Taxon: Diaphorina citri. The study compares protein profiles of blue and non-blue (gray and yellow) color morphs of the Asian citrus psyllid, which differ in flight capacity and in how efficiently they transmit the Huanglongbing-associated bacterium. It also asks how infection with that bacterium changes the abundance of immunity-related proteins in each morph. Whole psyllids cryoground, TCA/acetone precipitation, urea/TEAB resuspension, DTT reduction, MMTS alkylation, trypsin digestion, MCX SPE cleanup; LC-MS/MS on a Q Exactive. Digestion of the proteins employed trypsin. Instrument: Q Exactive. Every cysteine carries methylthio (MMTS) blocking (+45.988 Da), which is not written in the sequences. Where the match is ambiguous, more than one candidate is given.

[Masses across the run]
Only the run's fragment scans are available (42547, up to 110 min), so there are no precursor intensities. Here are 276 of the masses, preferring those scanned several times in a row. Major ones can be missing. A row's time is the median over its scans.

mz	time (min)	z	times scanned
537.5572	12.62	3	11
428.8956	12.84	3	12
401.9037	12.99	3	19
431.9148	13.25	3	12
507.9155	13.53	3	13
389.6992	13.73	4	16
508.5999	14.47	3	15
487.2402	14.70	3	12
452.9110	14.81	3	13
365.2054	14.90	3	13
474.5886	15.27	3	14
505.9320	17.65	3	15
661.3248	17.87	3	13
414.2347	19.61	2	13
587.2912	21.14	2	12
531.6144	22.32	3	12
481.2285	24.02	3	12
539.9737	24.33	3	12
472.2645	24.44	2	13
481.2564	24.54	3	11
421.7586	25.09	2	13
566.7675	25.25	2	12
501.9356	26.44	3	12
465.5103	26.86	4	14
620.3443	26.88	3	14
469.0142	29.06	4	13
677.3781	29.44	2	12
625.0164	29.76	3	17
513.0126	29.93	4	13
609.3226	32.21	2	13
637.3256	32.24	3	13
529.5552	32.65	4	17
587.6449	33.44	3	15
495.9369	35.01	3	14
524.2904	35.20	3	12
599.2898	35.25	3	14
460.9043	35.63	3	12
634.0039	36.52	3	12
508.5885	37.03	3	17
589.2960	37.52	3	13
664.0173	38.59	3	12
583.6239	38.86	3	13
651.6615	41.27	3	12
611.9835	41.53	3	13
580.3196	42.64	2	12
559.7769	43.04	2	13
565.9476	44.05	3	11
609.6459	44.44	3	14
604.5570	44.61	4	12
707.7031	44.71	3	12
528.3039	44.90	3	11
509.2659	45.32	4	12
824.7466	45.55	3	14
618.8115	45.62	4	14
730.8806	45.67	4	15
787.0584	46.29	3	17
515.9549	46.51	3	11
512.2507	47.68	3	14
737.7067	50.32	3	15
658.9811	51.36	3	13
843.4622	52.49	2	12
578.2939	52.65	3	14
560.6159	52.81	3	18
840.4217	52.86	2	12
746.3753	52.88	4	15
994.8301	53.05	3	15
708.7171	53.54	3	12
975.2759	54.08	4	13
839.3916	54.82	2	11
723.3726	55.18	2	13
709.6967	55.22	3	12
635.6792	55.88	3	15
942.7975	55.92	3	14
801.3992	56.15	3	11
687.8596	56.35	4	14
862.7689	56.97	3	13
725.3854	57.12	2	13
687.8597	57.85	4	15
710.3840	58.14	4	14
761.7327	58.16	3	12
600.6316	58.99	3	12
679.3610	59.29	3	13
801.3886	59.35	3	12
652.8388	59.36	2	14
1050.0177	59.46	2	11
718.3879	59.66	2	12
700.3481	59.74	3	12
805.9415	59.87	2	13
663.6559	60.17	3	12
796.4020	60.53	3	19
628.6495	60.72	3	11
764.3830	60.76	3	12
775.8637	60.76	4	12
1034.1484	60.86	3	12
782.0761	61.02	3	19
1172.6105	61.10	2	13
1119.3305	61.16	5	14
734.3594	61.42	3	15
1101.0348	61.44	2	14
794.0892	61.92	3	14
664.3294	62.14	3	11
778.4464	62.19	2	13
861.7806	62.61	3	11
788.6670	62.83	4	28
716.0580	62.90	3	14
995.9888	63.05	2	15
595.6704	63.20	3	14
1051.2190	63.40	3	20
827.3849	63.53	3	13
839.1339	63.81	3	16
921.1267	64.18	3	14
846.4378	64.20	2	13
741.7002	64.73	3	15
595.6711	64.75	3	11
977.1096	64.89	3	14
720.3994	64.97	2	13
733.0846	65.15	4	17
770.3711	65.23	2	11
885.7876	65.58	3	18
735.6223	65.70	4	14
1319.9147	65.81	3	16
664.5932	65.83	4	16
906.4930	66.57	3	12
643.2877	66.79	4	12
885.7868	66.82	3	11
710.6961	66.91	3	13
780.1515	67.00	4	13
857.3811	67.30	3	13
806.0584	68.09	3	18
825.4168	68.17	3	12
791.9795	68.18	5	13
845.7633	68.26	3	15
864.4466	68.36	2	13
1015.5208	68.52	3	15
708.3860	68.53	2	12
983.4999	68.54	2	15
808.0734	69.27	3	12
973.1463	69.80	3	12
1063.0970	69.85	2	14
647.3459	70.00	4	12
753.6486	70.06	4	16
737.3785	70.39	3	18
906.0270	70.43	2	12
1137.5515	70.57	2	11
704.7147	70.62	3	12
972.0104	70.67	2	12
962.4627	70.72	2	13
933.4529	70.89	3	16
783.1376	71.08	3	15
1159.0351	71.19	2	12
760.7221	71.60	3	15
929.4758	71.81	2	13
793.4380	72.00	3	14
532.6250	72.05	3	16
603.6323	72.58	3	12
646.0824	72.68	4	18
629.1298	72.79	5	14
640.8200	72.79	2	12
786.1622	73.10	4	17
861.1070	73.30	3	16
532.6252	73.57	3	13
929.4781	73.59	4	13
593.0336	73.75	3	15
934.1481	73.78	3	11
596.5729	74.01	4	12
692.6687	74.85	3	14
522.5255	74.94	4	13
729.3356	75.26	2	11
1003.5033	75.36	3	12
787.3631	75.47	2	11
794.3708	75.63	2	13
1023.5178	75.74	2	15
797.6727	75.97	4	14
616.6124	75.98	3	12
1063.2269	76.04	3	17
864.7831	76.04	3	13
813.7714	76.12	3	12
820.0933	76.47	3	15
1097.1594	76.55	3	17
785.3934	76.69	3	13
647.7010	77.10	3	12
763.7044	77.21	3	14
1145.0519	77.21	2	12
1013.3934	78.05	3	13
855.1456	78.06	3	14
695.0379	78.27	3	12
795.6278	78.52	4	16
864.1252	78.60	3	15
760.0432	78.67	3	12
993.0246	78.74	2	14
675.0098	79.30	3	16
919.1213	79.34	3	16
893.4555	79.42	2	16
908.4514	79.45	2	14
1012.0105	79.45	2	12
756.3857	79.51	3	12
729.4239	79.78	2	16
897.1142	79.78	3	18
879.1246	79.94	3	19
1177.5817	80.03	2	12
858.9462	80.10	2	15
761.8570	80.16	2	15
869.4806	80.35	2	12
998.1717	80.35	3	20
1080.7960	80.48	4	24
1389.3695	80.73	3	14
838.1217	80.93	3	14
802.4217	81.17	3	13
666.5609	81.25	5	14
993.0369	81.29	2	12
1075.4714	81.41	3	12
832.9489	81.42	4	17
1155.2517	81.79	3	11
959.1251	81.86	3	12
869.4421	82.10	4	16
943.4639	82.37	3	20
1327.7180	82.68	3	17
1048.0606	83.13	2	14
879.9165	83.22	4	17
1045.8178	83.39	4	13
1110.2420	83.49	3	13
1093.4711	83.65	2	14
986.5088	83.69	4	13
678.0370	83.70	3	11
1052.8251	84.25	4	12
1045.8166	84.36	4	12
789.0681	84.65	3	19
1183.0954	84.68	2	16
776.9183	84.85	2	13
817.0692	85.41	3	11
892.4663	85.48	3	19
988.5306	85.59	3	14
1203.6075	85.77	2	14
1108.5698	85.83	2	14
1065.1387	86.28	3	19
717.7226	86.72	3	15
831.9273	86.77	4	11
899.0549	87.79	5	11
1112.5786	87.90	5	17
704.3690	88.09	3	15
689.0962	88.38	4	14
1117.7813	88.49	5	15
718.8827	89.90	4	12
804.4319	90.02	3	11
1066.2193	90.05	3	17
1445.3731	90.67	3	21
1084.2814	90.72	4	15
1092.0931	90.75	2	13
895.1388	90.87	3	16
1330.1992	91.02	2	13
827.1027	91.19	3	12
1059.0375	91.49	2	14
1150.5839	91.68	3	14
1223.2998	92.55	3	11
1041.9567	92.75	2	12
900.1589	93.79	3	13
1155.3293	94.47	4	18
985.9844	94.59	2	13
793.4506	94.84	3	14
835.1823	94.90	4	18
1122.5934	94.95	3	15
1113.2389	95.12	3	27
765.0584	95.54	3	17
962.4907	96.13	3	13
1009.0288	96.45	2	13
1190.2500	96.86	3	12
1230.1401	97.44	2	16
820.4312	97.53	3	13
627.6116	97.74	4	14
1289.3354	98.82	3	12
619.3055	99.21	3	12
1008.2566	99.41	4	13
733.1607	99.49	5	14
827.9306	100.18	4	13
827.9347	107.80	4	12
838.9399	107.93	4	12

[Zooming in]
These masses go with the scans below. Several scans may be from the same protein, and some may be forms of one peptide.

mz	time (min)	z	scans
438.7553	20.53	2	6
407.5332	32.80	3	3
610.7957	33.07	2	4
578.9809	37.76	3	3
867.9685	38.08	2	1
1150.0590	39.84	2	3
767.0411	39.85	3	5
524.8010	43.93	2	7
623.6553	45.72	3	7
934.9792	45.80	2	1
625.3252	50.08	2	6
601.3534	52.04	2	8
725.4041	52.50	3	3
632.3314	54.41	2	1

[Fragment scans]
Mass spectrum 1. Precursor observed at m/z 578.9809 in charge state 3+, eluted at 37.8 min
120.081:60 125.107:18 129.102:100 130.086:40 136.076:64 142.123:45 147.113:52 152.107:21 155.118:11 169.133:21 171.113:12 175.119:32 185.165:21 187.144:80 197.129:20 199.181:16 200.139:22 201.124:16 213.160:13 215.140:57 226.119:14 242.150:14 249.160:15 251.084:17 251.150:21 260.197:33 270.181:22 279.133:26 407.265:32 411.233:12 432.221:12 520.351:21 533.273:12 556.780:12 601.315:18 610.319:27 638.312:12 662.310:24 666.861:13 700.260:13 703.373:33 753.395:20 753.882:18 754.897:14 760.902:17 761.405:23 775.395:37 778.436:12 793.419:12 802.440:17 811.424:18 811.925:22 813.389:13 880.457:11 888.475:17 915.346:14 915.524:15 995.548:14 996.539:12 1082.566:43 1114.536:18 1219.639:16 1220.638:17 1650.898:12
Best hit: LTSTLHSSTGTEIFLK 99%
From: LOW QUALITY PROTEIN: apolipophorins-like (LOC103505251, A0A3Q0IJI9)
Peak assignments: 129.102 (y1-H2O), 187.144 (a2), 120.081 (imm. F), 215.140 (b2), 147.113 (y1), 1082.566 (y10), 130.086 (y1-NH3), 260.197 (y2), 407.265 (y3), 610.319 (y11++), 761.405 (y14++ iso1), 811.925 (y15++ iso1), 520.351 (y4), 197.129 (b2-H2O), 811.424 (y15++), 601.315 (y11-H2O++), 760.902 (y14++), 1220.638 (y11 iso1), 1219.639 (y11), 995.548 (y9), 666.861 (y12++), 533.273 (y10-NH3++)

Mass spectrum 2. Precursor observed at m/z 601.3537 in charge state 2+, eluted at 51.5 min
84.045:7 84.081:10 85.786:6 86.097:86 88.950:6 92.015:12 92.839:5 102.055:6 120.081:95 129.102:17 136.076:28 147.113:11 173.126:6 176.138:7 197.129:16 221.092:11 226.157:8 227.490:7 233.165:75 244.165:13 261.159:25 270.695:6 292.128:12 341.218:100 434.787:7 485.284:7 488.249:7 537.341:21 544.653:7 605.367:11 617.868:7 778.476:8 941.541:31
Best hit: FLYGAIPVPPK 99%
From: LOW QUALITY PROTEIN: apolipophorins-like (LOC103505251, A0A3Q0IJI9)
Peak assignments: 341.218 (y3), 120.081 (imm. F), 86.097 (imm. L/I), 233.165 (a2), 941.541 (y9), 136.076 (imm. Y), 261.159 (b2), 537.341 (y5), 129.102 (y1-H2O), 197.129 (int. PV), 244.165 (y2), 292.128 (int. YGA), 221.092 (int. YG), 147.113 (y1), 84.081 (imm. K-NH3), 778.476 (y8), 226.157 (y2-H2O)

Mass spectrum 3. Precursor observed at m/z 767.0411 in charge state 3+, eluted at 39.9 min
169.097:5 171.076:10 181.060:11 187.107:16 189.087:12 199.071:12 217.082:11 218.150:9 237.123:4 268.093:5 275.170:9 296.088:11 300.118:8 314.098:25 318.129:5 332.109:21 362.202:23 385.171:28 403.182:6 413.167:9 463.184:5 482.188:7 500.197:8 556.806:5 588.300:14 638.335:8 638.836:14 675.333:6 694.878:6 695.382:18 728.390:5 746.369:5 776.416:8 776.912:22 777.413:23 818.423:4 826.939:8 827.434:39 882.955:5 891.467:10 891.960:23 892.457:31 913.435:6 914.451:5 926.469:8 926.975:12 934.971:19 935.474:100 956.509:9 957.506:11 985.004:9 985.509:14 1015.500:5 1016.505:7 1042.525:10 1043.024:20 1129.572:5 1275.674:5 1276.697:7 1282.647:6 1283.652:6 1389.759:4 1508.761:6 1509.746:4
Best hit: ESDVSETYIYRPLASPESGAK 99%
From: LOW QUALITY PROTEIN: apolipophorins-like (LOC103505251, A0A3Q0IJI9)
Peak assignments: 385.171 (int. ASPE), 314.098 (b3-H2O), 362.202 (y4), 332.109 (b3), 934.971 (y17++), 588.300 (y6), 926.975 (y17-NH3++ iso1), 189.087 (a2), 199.071 (b2-H2O), 217.082 (b2), 957.506 (y10 iso1), 891.467 (y16++), 956.509 (y10), 413.167 (b4-H2O), 275.170 (y3), 218.150 (y2), 926.469 (y17-NH3++), 500.197 (b5-H2O), 826.939 (y15++), 776.416 (y14++), 300.118 (int. SET-H2O), 638.335 (y12++), 675.333 (y7), 694.878 (y13++), 746.369 (y8), 318.129 (int. SET), 882.955 (y16-NH3++), 1275.674 (y12), 556.806 (y11++), 818.423 (y15-NH3++), 237.123 (y5-H2O++)

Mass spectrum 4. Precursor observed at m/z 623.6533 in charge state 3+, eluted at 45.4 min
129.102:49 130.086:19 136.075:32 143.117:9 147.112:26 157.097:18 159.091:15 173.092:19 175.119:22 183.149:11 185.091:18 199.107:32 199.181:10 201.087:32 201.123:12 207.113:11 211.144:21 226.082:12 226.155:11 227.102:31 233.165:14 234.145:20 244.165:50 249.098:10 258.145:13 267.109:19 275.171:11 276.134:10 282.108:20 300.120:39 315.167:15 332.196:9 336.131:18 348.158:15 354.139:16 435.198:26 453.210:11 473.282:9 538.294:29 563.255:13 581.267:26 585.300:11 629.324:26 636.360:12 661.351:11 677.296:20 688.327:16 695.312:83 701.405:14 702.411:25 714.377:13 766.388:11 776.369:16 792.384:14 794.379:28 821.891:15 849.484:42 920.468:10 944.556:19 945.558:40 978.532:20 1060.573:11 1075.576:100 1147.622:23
Best hit: EHSVQNVPEFSNLLQK 99%
From: LOW QUALITY PROTEIN: apolipophorins-like (LOC103505251, A0A3Q0IJI9)
Peak assignments: 1075.576 (y9), 695.312 (b6), 129.102 (y1-H2O), 849.484 (y7), 199.107 (int. PE-CO), 227.102 (int. PE), 538.294 (y9++), 794.379 (b7), 435.198 (b4-H2O), 581.267 (b5), 147.112 (y1), 702.411 (y6), 978.532 (y8), 677.296 (b6-H2O), 267.109 (b2), 130.086 (y1-NH3), 336.131 (b3-H2O), 354.139 (b3), 688.327 (int. PEFSNL), 776.369 (b7-H2O), 348.158 (b6++), 315.167 (int. SVQ), 258.145 (y2-NH3), 563.255 (b5-H2O), 275.171 (y2), 453.210 (b4), 766.388 (a7), 249.098 (b2-H2O)

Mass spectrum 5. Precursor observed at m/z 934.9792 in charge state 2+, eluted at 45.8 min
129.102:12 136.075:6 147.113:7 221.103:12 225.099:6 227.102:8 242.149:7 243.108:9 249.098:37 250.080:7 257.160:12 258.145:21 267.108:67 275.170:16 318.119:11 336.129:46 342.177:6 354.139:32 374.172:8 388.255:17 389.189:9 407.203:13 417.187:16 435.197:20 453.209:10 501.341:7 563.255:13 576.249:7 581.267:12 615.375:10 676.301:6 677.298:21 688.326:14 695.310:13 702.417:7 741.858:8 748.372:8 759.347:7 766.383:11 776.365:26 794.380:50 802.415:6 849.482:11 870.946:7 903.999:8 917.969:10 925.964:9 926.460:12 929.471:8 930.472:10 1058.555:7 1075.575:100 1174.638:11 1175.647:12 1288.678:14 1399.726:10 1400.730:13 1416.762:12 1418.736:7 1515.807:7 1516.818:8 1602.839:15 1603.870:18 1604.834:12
The same neutral mass as scan 4, at another charge and at about the same time. Recurring here: scan 4's b5, b6, b7, y1, y2, y6, y7 and y9.
Best hit: EHSVQNVPEFSNLLQK 99%
From: LOW QUALITY PROTEIN: apolipophorins-like (LOC103505251, A0A3Q0IJI9)
Peak assignments: 1075.575 (y9), 267.108 (b2), 794.380 (b7), 336.129 (b3-H2O), 249.098 (b2-H2O), 354.139 (b3), 776.365 (b7-H2O), 677.298 (b6-H2O), 258.145 (y2-NH3), 435.197 (b4-H2O), 388.255 (y3), 275.170 (y2), 1602.839 (y14), 688.326 (int. PEFSNL), 1288.678 (y11), 695.310 (b6), 563.255 (b5-H2O), 1400.730 (y12-NH3 iso1), 129.102 (y1-H2O), 257.160 (y2-H2O), 1175.647 (y10 iso1), 581.267 (b5), 1416.762 (y12), 926.460 (parent-NH3++), 1174.638 (y10), 766.383 (a7), 849.482 (y7), 453.209 (b4), 1399.726 (y12-NH3), 615.375 (y5), 243.108 (int. QN), 925.964 (parent-H2O++), 374.172 (int. PEF), 227.102 (int. PE), 1516.818 (y13 iso1), 501.341 (y4), 1515.807 (y13), 702.417 (y6), 242.149 (int. LQ), 1058.555 (y9-NH3), 147.113 (y1), 342.177 (int. VQN), 225.099 (int. HS), 676.301 (b12-NH3++)

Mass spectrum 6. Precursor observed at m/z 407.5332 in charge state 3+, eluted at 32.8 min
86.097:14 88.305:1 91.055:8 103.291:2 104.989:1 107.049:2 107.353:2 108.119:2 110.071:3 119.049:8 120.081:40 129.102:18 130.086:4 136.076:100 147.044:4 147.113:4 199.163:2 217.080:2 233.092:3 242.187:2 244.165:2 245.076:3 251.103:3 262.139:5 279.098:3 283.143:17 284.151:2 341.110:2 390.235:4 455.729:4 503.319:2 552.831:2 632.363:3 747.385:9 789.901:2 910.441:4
Best hit: YFYDELKDK 99%
From: LOW QUALITY PROTEIN: apolipophorins-like (LOC103505251, A0A3Q0IJI9)
Peak assignments: 136.076 (imm. Y), 120.081 (imm. F), 129.102 (y1-H2O), 283.143 (a2), 86.097 (imm. L/I), 747.385 (y6), 262.139 (y2), 390.235 (y3), 910.441 (y7), 147.113 (y1), 455.729 (y7++), 130.086 (y1-NH3), 279.098 (int. YD), 251.103 (int. YD-CO), 245.076 (int. DE), 632.363 (y5), 242.187 (int. LK), 503.319 (y4), 217.080 (int. DE-CO)

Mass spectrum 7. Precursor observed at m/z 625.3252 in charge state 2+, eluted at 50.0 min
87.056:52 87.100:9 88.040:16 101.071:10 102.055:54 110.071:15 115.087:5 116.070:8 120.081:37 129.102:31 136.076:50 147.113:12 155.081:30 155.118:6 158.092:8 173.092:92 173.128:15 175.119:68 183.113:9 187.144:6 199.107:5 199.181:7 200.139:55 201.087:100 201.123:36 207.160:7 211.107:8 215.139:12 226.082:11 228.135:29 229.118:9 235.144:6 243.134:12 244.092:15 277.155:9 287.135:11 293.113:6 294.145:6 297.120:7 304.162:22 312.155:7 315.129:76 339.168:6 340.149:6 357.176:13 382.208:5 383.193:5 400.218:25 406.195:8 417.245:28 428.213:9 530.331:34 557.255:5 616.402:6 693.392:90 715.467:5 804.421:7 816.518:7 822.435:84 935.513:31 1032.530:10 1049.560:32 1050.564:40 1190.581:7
Best hit: AENLEYLLER 99%
From: LOW QUALITY PROTEIN: apolipophorins-like (LOC103505251, A0A3Q0IJI9)
Peak assignments: 201.087 (b2), 173.092 (a2), 693.392 (y5), 822.435 (y6), 315.129 (b3), 175.119 (y1), 200.139 (int. NL-CO), 102.055 (imm. E), 87.056 (imm. N), 136.076 (imm. Y), 1050.564 (y8 iso1), 530.331 (y4), 1049.560 (y8), 935.513 (y7), 228.135 (int. NL), 417.245 (y3), 400.218 (y3-NH3), 304.162 (y2), 244.092 (int. EN), 357.176 (int. ENL), 215.139 (int. LE-CO), 243.134 (int. LE), 287.135 (a3), 226.082 (int. EN-H2O), 1032.530 (y8-NH3), 277.155 (int. YL), 428.213 (b4), 406.195 (int. LEY), 158.092 (y1-NH3), 297.120 (b3-H2O), 804.421 (y6-H2O), 339.168 (int. ENL-H2O), 293.113 (int. EY), 557.255 (b5)

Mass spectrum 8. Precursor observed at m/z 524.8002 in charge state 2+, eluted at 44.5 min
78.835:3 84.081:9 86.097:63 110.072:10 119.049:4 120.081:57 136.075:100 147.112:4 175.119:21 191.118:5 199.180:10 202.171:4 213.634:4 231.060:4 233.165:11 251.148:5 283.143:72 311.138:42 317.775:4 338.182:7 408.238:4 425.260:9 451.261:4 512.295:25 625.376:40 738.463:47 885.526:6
Best hit: YFILSHLR 99%
From: LOW QUALITY PROTEIN: apolipophorins-like (LOC103505251, A0A3Q0IJI9)
Peak assignments: 136.075 (imm. Y), 283.143 (a2), 86.097 (imm. L/I), 120.081 (imm. F), 738.463 (y6), 311.138 (b2), 625.376 (y5), 512.295 (y4), 175.119 (y1), 110.072 (imm. H), 425.260 (y3), 338.182 (int. LSH), 885.526 (y7), 251.148 (int. HL), 408.238 (y3-NH3)

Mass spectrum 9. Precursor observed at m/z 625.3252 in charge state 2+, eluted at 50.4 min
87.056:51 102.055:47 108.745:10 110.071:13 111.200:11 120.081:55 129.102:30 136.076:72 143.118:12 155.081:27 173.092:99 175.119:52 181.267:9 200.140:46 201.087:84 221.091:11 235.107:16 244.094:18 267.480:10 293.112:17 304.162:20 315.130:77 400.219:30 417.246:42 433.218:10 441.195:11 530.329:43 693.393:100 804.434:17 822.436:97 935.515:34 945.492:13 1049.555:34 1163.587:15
The same precursor as scan 7 and at about the same time. Recurring here: that scan's y1, y2, y3, y4, y5, y6, y7 and y8.
Best hit: AENLEYLLER 99%
From: LOW QUALITY PROTEIN: apolipophorins-like (LOC103505251, A0A3Q0IJI9)
Peak assignments: 693.393 (y5), 173.092 (a2), 822.436 (y6), 201.087 (b2), 315.130 (b3), 136.076 (imm. Y), 175.119 (y1), 87.056 (imm. N), 102.055 (imm. E), 530.329 (y4), 417.246 (y3), 935.515 (y7), 1049.555 (y8), 400.219 (y3-NH3), 304.162 (y2), 244.094 (int. EN), 293.112 (int. EY)

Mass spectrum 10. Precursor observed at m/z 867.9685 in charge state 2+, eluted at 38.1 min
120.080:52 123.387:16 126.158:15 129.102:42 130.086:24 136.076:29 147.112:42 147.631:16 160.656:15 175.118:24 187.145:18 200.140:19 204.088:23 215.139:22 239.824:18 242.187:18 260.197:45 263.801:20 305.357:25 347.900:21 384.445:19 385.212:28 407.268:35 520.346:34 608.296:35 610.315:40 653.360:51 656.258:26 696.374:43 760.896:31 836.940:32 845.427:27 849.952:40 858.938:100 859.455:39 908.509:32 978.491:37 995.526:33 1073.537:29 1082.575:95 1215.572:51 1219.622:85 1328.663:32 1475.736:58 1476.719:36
The same neutral mass as scan 1, in a different charge state and at about the same time. Shared peaks include scan 1's y2, y3, y4, y9, y10, y11, y11++ and y14++.
Best hit: LTSTLHSSTGTEIFLK 99%
From: LOW QUALITY PROTEIN: apolipophorins-like (LOC103505251, A0A3Q0IJI9)
Peak assignments: 1082.575 (y10), 1219.622 (y11), 1475.736 (b14), 120.080 (imm. F), 653.360 (b6), 1215.572 (b12), 260.197 (y2), 147.112 (y1), 129.102 (y1-H2O), 610.315 (y11++), 859.455 (parent-NH3++), 608.296 (b12++), 407.268 (y3), 520.346 (y4), 995.526 (y9), 908.509 (y8), 1328.663 (b13), 760.896 (y14++), 385.212 (b4-H2O), 130.086 (y1-NH3), 215.139 (b2), 242.187 (y2-H2O), 187.145 (a2)

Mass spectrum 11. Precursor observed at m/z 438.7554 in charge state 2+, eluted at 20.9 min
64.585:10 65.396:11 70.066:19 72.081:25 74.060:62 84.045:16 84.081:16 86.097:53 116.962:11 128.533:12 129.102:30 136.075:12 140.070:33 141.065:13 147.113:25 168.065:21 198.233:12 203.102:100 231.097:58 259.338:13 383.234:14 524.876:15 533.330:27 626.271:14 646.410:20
Best hit: TEITSVVK 90%
From: LOW QUALITY PROTEIN: apolipophorins-like (LOC103505251, A0A3Q0IJI9)
Peak assignments: 203.102 (a2), 74.060 (a1), 231.097 (b2), 86.097 (imm. L/I), 129.102 (y1-H2O), 533.330 (y5), 147.113 (y1), 72.081 (imm. V), 646.410 (y6), 84.081 (imm. K-NH3), 84.045 (imm. E-H2O)

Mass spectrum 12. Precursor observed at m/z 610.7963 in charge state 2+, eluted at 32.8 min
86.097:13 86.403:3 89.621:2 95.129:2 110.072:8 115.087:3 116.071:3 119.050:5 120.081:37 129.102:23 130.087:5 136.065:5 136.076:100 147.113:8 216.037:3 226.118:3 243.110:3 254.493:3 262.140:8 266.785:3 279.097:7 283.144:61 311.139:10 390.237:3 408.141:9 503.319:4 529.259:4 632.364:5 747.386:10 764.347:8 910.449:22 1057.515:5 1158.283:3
Same neutral mass as scan 6, at another charge and at about the same time. Recurring here: that scan's y1, y2, y3, y4, y5, y6 and y7.
Best hit: YFYDELKDK 99%
From: LOW QUALITY PROTEIN: apolipophorins-like (LOC103505251, A0A3Q0IJI9)
Peak assignments: 136.076 (imm. Y), 283.144 (a2), 120.081 (imm. F), 129.102 (y1-H2O), 910.449 (y7), 86.097 (imm. L/I), 311.139 (b2), 747.386 (y6), 408.141 (int. YDE), 262.140 (y2), 147.113 (y1), 279.097 (int. YD), 632.364 (y5), 1057.515 (y8), 130.087 (y1-NH3), 503.319 (y4), 529.259 (y8++), 390.237 (y3)

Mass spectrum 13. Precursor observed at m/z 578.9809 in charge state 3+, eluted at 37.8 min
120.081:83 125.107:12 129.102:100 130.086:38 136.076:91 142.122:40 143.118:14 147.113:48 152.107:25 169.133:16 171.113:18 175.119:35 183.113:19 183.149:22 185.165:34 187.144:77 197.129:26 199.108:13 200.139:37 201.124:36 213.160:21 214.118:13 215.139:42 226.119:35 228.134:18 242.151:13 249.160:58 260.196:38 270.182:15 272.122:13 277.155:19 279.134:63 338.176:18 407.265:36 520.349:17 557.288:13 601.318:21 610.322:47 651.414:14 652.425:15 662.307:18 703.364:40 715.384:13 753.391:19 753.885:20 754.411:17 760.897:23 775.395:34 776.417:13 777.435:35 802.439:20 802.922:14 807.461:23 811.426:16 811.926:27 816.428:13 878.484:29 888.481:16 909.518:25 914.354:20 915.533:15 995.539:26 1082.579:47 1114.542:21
Same precursor as scan 1 and at about the same time. Recurring here: scan 1's y2, y3, y4, y9, y10, y11++, y14++ and y15++.
Best hit: LTSTLHSSTGTEIFLK 99%
From: LOW QUALITY PROTEIN: apolipophorins-like (LOC103505251, A0A3Q0IJI9)
Peak assignments: 129.102 (y1-H2O), 120.081 (imm. F), 187.144 (a2), 147.113 (y1), 610.322 (y11++), 1082.579 (y10), 215.139 (b2), 260.196 (y2), 130.086 (y1-NH3), 407.265 (y3), 811.926 (y15++ iso1), 995.539 (y9), 197.129 (b2-H2O), 807.461 (y7), 760.897 (y14++), 601.318 (y11-H2O++), 520.349 (y4), 811.426 (y15++)

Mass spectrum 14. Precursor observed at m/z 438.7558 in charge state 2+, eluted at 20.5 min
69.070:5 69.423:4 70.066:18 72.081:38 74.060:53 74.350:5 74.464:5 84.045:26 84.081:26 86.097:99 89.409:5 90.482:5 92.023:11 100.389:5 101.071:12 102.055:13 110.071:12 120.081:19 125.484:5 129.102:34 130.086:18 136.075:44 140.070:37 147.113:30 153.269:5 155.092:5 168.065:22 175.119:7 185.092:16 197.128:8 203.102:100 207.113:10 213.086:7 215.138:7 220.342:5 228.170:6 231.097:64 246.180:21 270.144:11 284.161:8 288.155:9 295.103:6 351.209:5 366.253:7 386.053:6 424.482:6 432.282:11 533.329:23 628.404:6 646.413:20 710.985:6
Same precursor as scan 11 and at about the same time. Shared peaks include that scan's b2, y1, y5 and y6.
Best hit: TEITSVVK 99%
From: LOW QUALITY PROTEIN: apolipophorins-like (LOC103505251, A0A3Q0IJI9)
Peak assignments: 203.102 (a2), 86.097 (imm. L/I), 231.097 (b2), 74.060 (a1), 72.081 (imm. V), 129.102 (y1-H2O), 147.113 (y1), 84.045 (imm. E-H2O), 84.081 (imm. K-NH3), 533.329 (y5), 246.180 (y2), 646.413 (y6), 130.086 (y1-NH3), 102.055 (imm. E), 432.282 (y4), 270.144 (int. TSV-H2O), 288.155 (int. TSV), 197.128 (int. IT-H2O), 215.138 (int. IT), 213.086 (b2-H2O), 228.170 (y2-H2O), 628.404 (y6-H2O)

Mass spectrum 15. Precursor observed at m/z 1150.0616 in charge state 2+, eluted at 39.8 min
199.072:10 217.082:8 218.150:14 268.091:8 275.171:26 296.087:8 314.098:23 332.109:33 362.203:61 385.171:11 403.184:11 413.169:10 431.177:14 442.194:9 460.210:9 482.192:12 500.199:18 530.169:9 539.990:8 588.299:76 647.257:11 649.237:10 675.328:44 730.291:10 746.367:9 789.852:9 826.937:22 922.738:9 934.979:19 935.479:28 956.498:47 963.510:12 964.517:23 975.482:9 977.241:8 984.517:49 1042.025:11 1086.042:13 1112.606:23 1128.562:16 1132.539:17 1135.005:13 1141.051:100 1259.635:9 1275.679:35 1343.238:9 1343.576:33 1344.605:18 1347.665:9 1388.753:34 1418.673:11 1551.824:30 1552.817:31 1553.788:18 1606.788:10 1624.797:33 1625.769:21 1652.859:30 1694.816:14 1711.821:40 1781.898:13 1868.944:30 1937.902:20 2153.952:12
Same neutral mass as scan 3, at another charge and at about the same time. Shared peaks include scan 3's y4, y6, y7, y8, y10, y12, y15++ and y17++.
Best hit: ESDVSETYIYRPLASPESGAK 99%
From: LOW QUALITY PROTEIN: apolipophorins-like (LOC103505251, A0A3Q0IJI9)
Peak assignments: 1141.051 (parent-H2O++), 588.299 (y6), 362.203 (y4), 984.517 (y18++), 956.498 (y10), 675.328 (y7), 1711.821 (b15), 1275.679 (y12), 1388.753 (y13), 332.109 (b3), 1624.797 (b14), 1552.817 (y14 iso1), 1652.859 (y15), 1868.944 (y17), 1551.824 (y14), 935.479 (y17++ iso1), 275.171 (y3), 1112.606 (y11), 314.098 (b3-H2O), 826.937 (y15++), 1937.902 (b17), 934.979 (y17++), 500.199 (b5-H2O), 431.177 (b4), 218.150 (y2), 1781.898 (y16), 403.184 (a4), 385.171 (int. ASPE), 1042.025 (y19++), 647.257 (b6), 199.072 (b2-H2O), 1606.788 (b14-H2O), 413.169 (b4-H2O), 730.291 (b7-H2O), 442.194 (int. PESGA), 746.367 (y8), 217.082 (b2)

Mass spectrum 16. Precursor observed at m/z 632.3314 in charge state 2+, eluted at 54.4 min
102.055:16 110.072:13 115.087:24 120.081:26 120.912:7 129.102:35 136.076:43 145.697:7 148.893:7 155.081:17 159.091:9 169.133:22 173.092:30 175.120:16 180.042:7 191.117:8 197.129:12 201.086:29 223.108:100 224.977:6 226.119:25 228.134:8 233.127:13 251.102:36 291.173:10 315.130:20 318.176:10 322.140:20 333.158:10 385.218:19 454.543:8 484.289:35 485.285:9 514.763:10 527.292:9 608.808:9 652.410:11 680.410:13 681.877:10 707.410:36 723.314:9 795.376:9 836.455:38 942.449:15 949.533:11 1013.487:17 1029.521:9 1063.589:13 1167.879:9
Against scan 7, the neutral mass is about 14.01 Da heavier. The peaks in common include scan 7's b2, b3 and y1. Shifted by that mass: scan 7's y2 to 318.176, y5 to 707.410, y6 to 836.455, y7 to 949.533, y8 to 1063.589.
Best hit: AENLEYLLE[Methyl]R 90%
From: LOW QUALITY PROTEIN: apolipophorins-like (LOC103505251, A0A3Q0IJI9)
Peak assignments: 136.076 (imm. Y), 836.455 (y6), 707.410 (y5), 173.092 (a2), 201.086 (b2), 315.130 (b3), 175.120 (y1), 102.055 (imm. E), 1063.589 (y8), 949.533 (y7), 318.176 (y2)

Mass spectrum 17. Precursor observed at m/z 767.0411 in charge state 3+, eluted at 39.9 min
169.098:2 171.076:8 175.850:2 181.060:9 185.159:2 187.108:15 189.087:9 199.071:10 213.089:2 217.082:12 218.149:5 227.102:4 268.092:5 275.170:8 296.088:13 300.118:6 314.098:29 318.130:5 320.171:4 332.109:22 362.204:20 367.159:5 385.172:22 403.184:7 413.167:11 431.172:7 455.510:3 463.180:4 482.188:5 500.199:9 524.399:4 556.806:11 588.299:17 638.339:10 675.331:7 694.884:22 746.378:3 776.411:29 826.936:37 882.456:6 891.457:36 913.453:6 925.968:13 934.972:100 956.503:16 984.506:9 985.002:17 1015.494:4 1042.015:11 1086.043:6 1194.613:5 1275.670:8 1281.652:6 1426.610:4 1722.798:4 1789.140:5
Same precursor as scan 3 and at about the same time. Shared peaks include scan 3's y11++, y12, y12++, y13++, y14++, y15++, y16++ and y17++.
Best hit: ESDVSETYIYRPLASPESGAK 99%
From: LOW QUALITY PROTEIN: apolipophorins-like (LOC103505251, A0A3Q0IJI9)
Peak assignments: 934.972 (y17++), 826.936 (y15++), 891.457 (y16++), 314.098 (b3-H2O), 776.411 (y14++), 332.109 (b3), 385.172 (int. ASPE), 694.884 (y13++), 362.204 (y4), 985.002 (y18++ iso1), 588.299 (y6), 956.503 (y10), 187.108 (int. VS), 925.968 (y17-H2O++), 217.082 (b2), 413.167 (b4-H2O), 556.806 (y11++), 1042.015 (y19++), 199.071 (b2-H2O), 638.339 (y12++), 189.087 (a2), 984.506 (y18++), 500.199 (b5-H2O), 1275.670 (y12), 275.170 (y3), 675.331 (y7), 403.184 (a4), 431.172 (b4), 882.456 (y16-H2O++), 300.118 (int. SET-H2O), 218.149 (y2), 318.130 (int. SET), 227.102 (int. PE), 320.171 (int. YR), 169.098 (int. VS-H2O)

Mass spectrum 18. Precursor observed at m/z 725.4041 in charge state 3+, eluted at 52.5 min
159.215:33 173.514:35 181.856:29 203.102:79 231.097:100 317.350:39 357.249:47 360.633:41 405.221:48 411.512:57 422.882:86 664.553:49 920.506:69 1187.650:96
Best hit: TEITSVVKEPGLAYVETPIK 60%
From: LOW QUALITY PROTEIN: apolipophorins-like (LOC103505251, A0A3Q0IJI9), if the peptide is right
Peak assignments: 231.097 (b2), 1187.650 (y11), 203.102 (a2), 920.506 (y8), 357.249 (y3)

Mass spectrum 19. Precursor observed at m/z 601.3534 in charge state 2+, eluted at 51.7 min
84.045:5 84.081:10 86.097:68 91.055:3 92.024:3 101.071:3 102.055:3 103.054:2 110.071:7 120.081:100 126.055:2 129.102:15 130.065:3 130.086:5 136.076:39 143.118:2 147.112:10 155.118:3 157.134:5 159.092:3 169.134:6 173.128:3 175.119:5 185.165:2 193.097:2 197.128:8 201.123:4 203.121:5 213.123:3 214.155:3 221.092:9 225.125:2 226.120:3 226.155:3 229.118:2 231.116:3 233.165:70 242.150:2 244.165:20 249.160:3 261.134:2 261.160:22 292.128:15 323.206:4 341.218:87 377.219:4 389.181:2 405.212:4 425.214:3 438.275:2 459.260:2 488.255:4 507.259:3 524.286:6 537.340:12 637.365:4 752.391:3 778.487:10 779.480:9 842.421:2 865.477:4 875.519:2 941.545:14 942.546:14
The same precursor as scan 2 and at about the same time. The peaks in common include that scan's b2, y1, y2, y3, y5, y8 and y9.
Best hit: FLYGAIPVPPK 99%
From: LOW QUALITY PROTEIN: apolipophorins-like (LOC103505251, A0A3Q0IJI9)
Peak assignments: 120.081 (imm. F), 341.218 (y3), 233.165 (a2), 86.097 (imm. L/I), 136.076 (imm. Y), 261.160 (b2), 244.165 (y2), 129.102 (y1-H2O), 292.128 (int. YGA), 942.546 (y9 iso1), 941.545 (y9), 537.340 (y5), 84.081 (imm. K-NH3), 778.487 (y8), 147.112 (y1), 221.092 (int. YG), 197.128 (int. PV), 169.134 (int. PV-CO), 130.086 (y1-NH3), 405.212 (int. LYGA), 323.206 (y3-H2O), 226.155 (y2-H2O), 242.150 (int. GAI), 193.097 (int. YG-CO)

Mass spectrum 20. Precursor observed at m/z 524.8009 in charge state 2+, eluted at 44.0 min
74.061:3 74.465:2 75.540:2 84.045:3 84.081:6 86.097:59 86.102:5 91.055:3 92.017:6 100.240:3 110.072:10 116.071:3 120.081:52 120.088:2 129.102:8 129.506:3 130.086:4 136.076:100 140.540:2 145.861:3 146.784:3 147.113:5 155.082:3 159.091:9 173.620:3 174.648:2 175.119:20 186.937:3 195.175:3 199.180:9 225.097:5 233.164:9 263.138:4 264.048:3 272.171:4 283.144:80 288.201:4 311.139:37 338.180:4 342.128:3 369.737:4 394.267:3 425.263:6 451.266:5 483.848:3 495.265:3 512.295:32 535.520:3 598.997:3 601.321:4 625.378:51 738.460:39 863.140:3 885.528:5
Same precursor as scan 8. Shared peaks include that scan's b2, y1, y3, y4, y5, y6 and y7.
Best hit: YFILSHLR 99%
From: LOW QUALITY PROTEIN: apolipophorins-like (LOC103505251, A0A3Q0IJI9)
Peak assignments: 136.076 (imm. Y), 283.144 (a2), 86.097 (imm. L/I), 120.081 (imm. F), 625.378 (y5), 738.460 (y6), 311.139 (b2), 512.295 (y4), 175.119 (y1), 110.072 (imm. H), 425.263 (y3), 225.097 (int. SH), 885.528 (y7), 451.266 (int. ILSH), 288.201 (y2), 338.180 (int. LSH), 369.737 (y6++), 495.265 (y4-NH3)

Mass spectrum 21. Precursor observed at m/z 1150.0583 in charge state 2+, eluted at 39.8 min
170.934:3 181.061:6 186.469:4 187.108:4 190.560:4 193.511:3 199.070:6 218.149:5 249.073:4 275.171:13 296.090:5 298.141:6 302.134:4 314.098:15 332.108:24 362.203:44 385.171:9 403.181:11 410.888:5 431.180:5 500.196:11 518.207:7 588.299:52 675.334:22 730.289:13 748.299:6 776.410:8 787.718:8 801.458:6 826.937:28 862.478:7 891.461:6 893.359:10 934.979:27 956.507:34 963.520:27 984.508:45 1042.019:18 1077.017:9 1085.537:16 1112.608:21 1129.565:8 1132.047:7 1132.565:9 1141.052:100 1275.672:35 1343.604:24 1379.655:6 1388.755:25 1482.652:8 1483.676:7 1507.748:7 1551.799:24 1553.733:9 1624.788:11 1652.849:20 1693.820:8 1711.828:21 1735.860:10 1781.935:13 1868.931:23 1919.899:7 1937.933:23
Same neutral mass as scan 3, at another charge and at about the same time. The peaks in common include that scan's y6, y7, y10, y12, y14++, y15++, y16++ and y17++.
Best hit: ESDVSETYIYRPLASPESGAK 99%
From: LOW QUALITY PROTEIN: apolipophorins-like (LOC103505251, A0A3Q0IJI9)
Peak assignments: 1141.052 (parent-H2O++), 588.299 (y6), 984.508 (y18++), 362.203 (y4), 1275.672 (y12), 956.507 (y10), 826.937 (y15++), 934.979 (y17++), 1388.755 (y13), 332.108 (b3), 1343.604 (b11), 1551.799 (y14), 1868.931 (y17), 1937.933 (b17), 675.334 (y7), 1711.828 (b15), 1112.608 (y11), 1652.849 (y15), 1042.019 (y19++), 1085.537 (y20++), 314.098 (b3-H2O), 1781.935 (y16), 275.171 (y3), 730.289 (b7-H2O), 500.196 (b5-H2O), 403.181 (a4), 1624.788 (b14), 893.359 (b8-H2O), 1077.017 (b20++), 1553.733 (b13), 385.171 (int. ASPE), 1693.820 (b15-H2O), 776.410 (y14++), 518.207 (b5), 1919.899 (b17-H2O), 748.299 (b7), 199.070 (b2-H2O), 891.461 (y16++), 431.180 (b4), 218.149 (y2), 302.134 (int. SDV), 187.108 (int. VS)

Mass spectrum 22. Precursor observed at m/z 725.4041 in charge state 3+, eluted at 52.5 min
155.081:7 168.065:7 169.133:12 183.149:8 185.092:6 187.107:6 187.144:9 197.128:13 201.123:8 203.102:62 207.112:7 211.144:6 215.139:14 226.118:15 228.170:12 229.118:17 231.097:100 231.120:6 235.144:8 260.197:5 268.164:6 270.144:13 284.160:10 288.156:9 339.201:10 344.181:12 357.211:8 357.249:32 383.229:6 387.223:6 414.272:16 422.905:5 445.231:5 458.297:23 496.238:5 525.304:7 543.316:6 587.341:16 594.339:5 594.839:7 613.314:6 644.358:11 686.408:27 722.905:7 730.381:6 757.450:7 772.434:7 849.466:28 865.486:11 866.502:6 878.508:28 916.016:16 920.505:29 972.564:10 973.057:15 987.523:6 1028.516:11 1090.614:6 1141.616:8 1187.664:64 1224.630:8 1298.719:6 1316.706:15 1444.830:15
Best hit: TEITSVVKEPGLAYVETPIK 99%
From: LOW QUALITY PROTEIN: apolipophorins-like (LOC103505251, A0A3Q0IJI9)
Peak assignments: 231.097 (b2), 1187.664 (y11), 203.102 (a2), 357.249 (y3), 920.505 (y8), 849.466 (y7), 686.408 (y6), 458.297 (y4), 229.118 (int. VE), 916.016 (y17++), 587.341 (y5), 414.272 (int. SVVK), 973.057 (y18++ iso1), 1444.830 (y13), 1316.706 (y12), 215.139 (int. IT), 197.128 (int. IT-H2O), 270.144 (int. TSV-H2O), 344.181 (b3), 228.170 (int. VK), 865.486 (y16++), 339.201 (int. PGLA), 972.564 (y18++), 288.156 (int. TSV), 187.144 (int. IT-CO), 183.149 (int. PI-CO), 1141.616 (b11), 357.211 (int. VKE), 201.123 (int. VE-CO), 594.839 (y11++ iso1), 722.905 (y13++), 155.081 (int. PG), 772.434 (y14++), 187.107 (int. SV), 268.164 (int. PGL), 211.144 (int. PI), 387.223 (int. TSVV), 1090.614 (y10), 987.523 (b9), 613.314 (b6-H2O), 1298.719 (y12-H2O), 260.197 (y2), 445.231 (b4), 594.339 (y11++)

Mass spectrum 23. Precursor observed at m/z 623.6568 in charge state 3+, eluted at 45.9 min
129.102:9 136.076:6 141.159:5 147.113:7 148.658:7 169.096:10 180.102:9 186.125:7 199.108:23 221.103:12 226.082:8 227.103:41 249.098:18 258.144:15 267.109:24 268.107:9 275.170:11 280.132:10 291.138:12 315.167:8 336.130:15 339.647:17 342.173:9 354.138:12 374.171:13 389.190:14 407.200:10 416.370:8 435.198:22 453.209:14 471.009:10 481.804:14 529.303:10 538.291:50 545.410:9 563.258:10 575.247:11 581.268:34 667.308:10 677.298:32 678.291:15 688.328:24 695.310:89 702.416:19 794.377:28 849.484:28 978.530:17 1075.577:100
Same neutral mass as scan 5, at another charge and at about the same time. Recurring here: scan 5's b5, b6, b7, y1, y2, y6, y7 and y9.
Best hit: EHSVQNVPEFSNLLQK 99%
From: LOW QUALITY PROTEIN: apolipophorins-like (LOC103505251, A0A3Q0IJI9)
Peak assignments: 1075.577 (y9), 695.310 (b6), 538.291 (y9++), 227.103 (int. PE), 581.268 (b5), 677.298 (b6-H2O), 794.377 (b7), 849.484 (y7), 267.109 (b2), 688.328 (int. PEFSNL), 199.108 (int. PE-CO), 435.198 (b4-H2O), 702.416 (y6), 249.098 (b2-H2O), 978.530 (y8), 339.647 (b6-NH3++), 678.291 (b6-NH3), 258.144 (y2-NH3), 336.130 (b3-H2O), 453.209 (b4), 374.171 (int. PEF), 354.138 (b3), 291.138 (b5++), 275.170 (y2), 575.247 (int. PEFSN), 563.258 (b5-H2O), 129.102 (y1-H2O), 315.167 (int. SVQ), 147.113 (y1)

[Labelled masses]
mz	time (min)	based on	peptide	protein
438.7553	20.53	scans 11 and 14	TEITSVVK	LOW QUALITY PROTEIN: apolipophorins-like (A0A3Q0IJI9)
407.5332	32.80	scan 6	YFYDELKDK	LOW QUALITY PROTEIN: apolipophorins-like (A0A3Q0IJI9)
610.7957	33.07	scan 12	YFYDELKDK	LOW QUALITY PROTEIN: apolipophorins-like (A0A3Q0IJI9)
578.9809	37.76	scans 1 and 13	LTSTLHSSTGTEIFLK	LOW QUALITY PROTEIN: apolipophorins-like (A0A3Q0IJI9)
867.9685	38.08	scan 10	LTSTLHSSTGTEIFLK	LOW QUALITY PROTEIN: apolipophorins-like (A0A3Q0IJI9)
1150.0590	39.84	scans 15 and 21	ESDVSETYIYRPLASPESGAK	LOW QUALITY PROTEIN: apolipophorins-like (A0A3Q0IJI9)
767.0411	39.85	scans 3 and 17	ESDVSETYIYRPLASPESGAK	LOW QUALITY PROTEIN: apolipophorins-like (A0A3Q0IJI9)
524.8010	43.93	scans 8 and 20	YFILSHLR	LOW QUALITY PROTEIN: apolipophorins-like (A0A3Q0IJI9)
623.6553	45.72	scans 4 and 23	EHSVQNVPEFSNLLQK	LOW QUALITY PROTEIN: apolipophorins-like (A0A3Q0IJI9)
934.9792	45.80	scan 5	EHSVQNVPEFSNLLQK	LOW QUALITY PROTEIN: apolipophorins-like (A0A3Q0IJI9)
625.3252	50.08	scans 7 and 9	AENLEYLLER	LOW QUALITY PROTEIN: apolipophorins-like (A0A3Q0IJI9)
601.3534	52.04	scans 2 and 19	FLYGAIPVPPK	LOW QUALITY PROTEIN: apolipophorins-like (A0A3Q0IJI9)
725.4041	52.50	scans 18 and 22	TEITSVVKEPGLAYVETPIK	LOW QUALITY PROTEIN: apolipophorins-like (A0A3Q0IJI9)
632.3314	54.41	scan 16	AENLEYLLE[Methyl]R	LOW QUALITY PROTEIN: apolipophorins-like (A0A3Q0IJI9)

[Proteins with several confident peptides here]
- Scans 1, 2, 3, 4, 5, 6, 7, 8, 9, 10, 11, 12, 13, 14, 15, 16, 17, 19, 20, 21, 22 and 23: 9 peptides of LOW QUALITY PROTEIN: apolipophorins-like (LOC103505251, A0A3Q0IJI9). These scans cover residues 46-61, 86-105, 132-147, 191-211, 257-264, 279-289, 356-365 and 388-396 of its 3116 residues. Scan 18 may belong here too.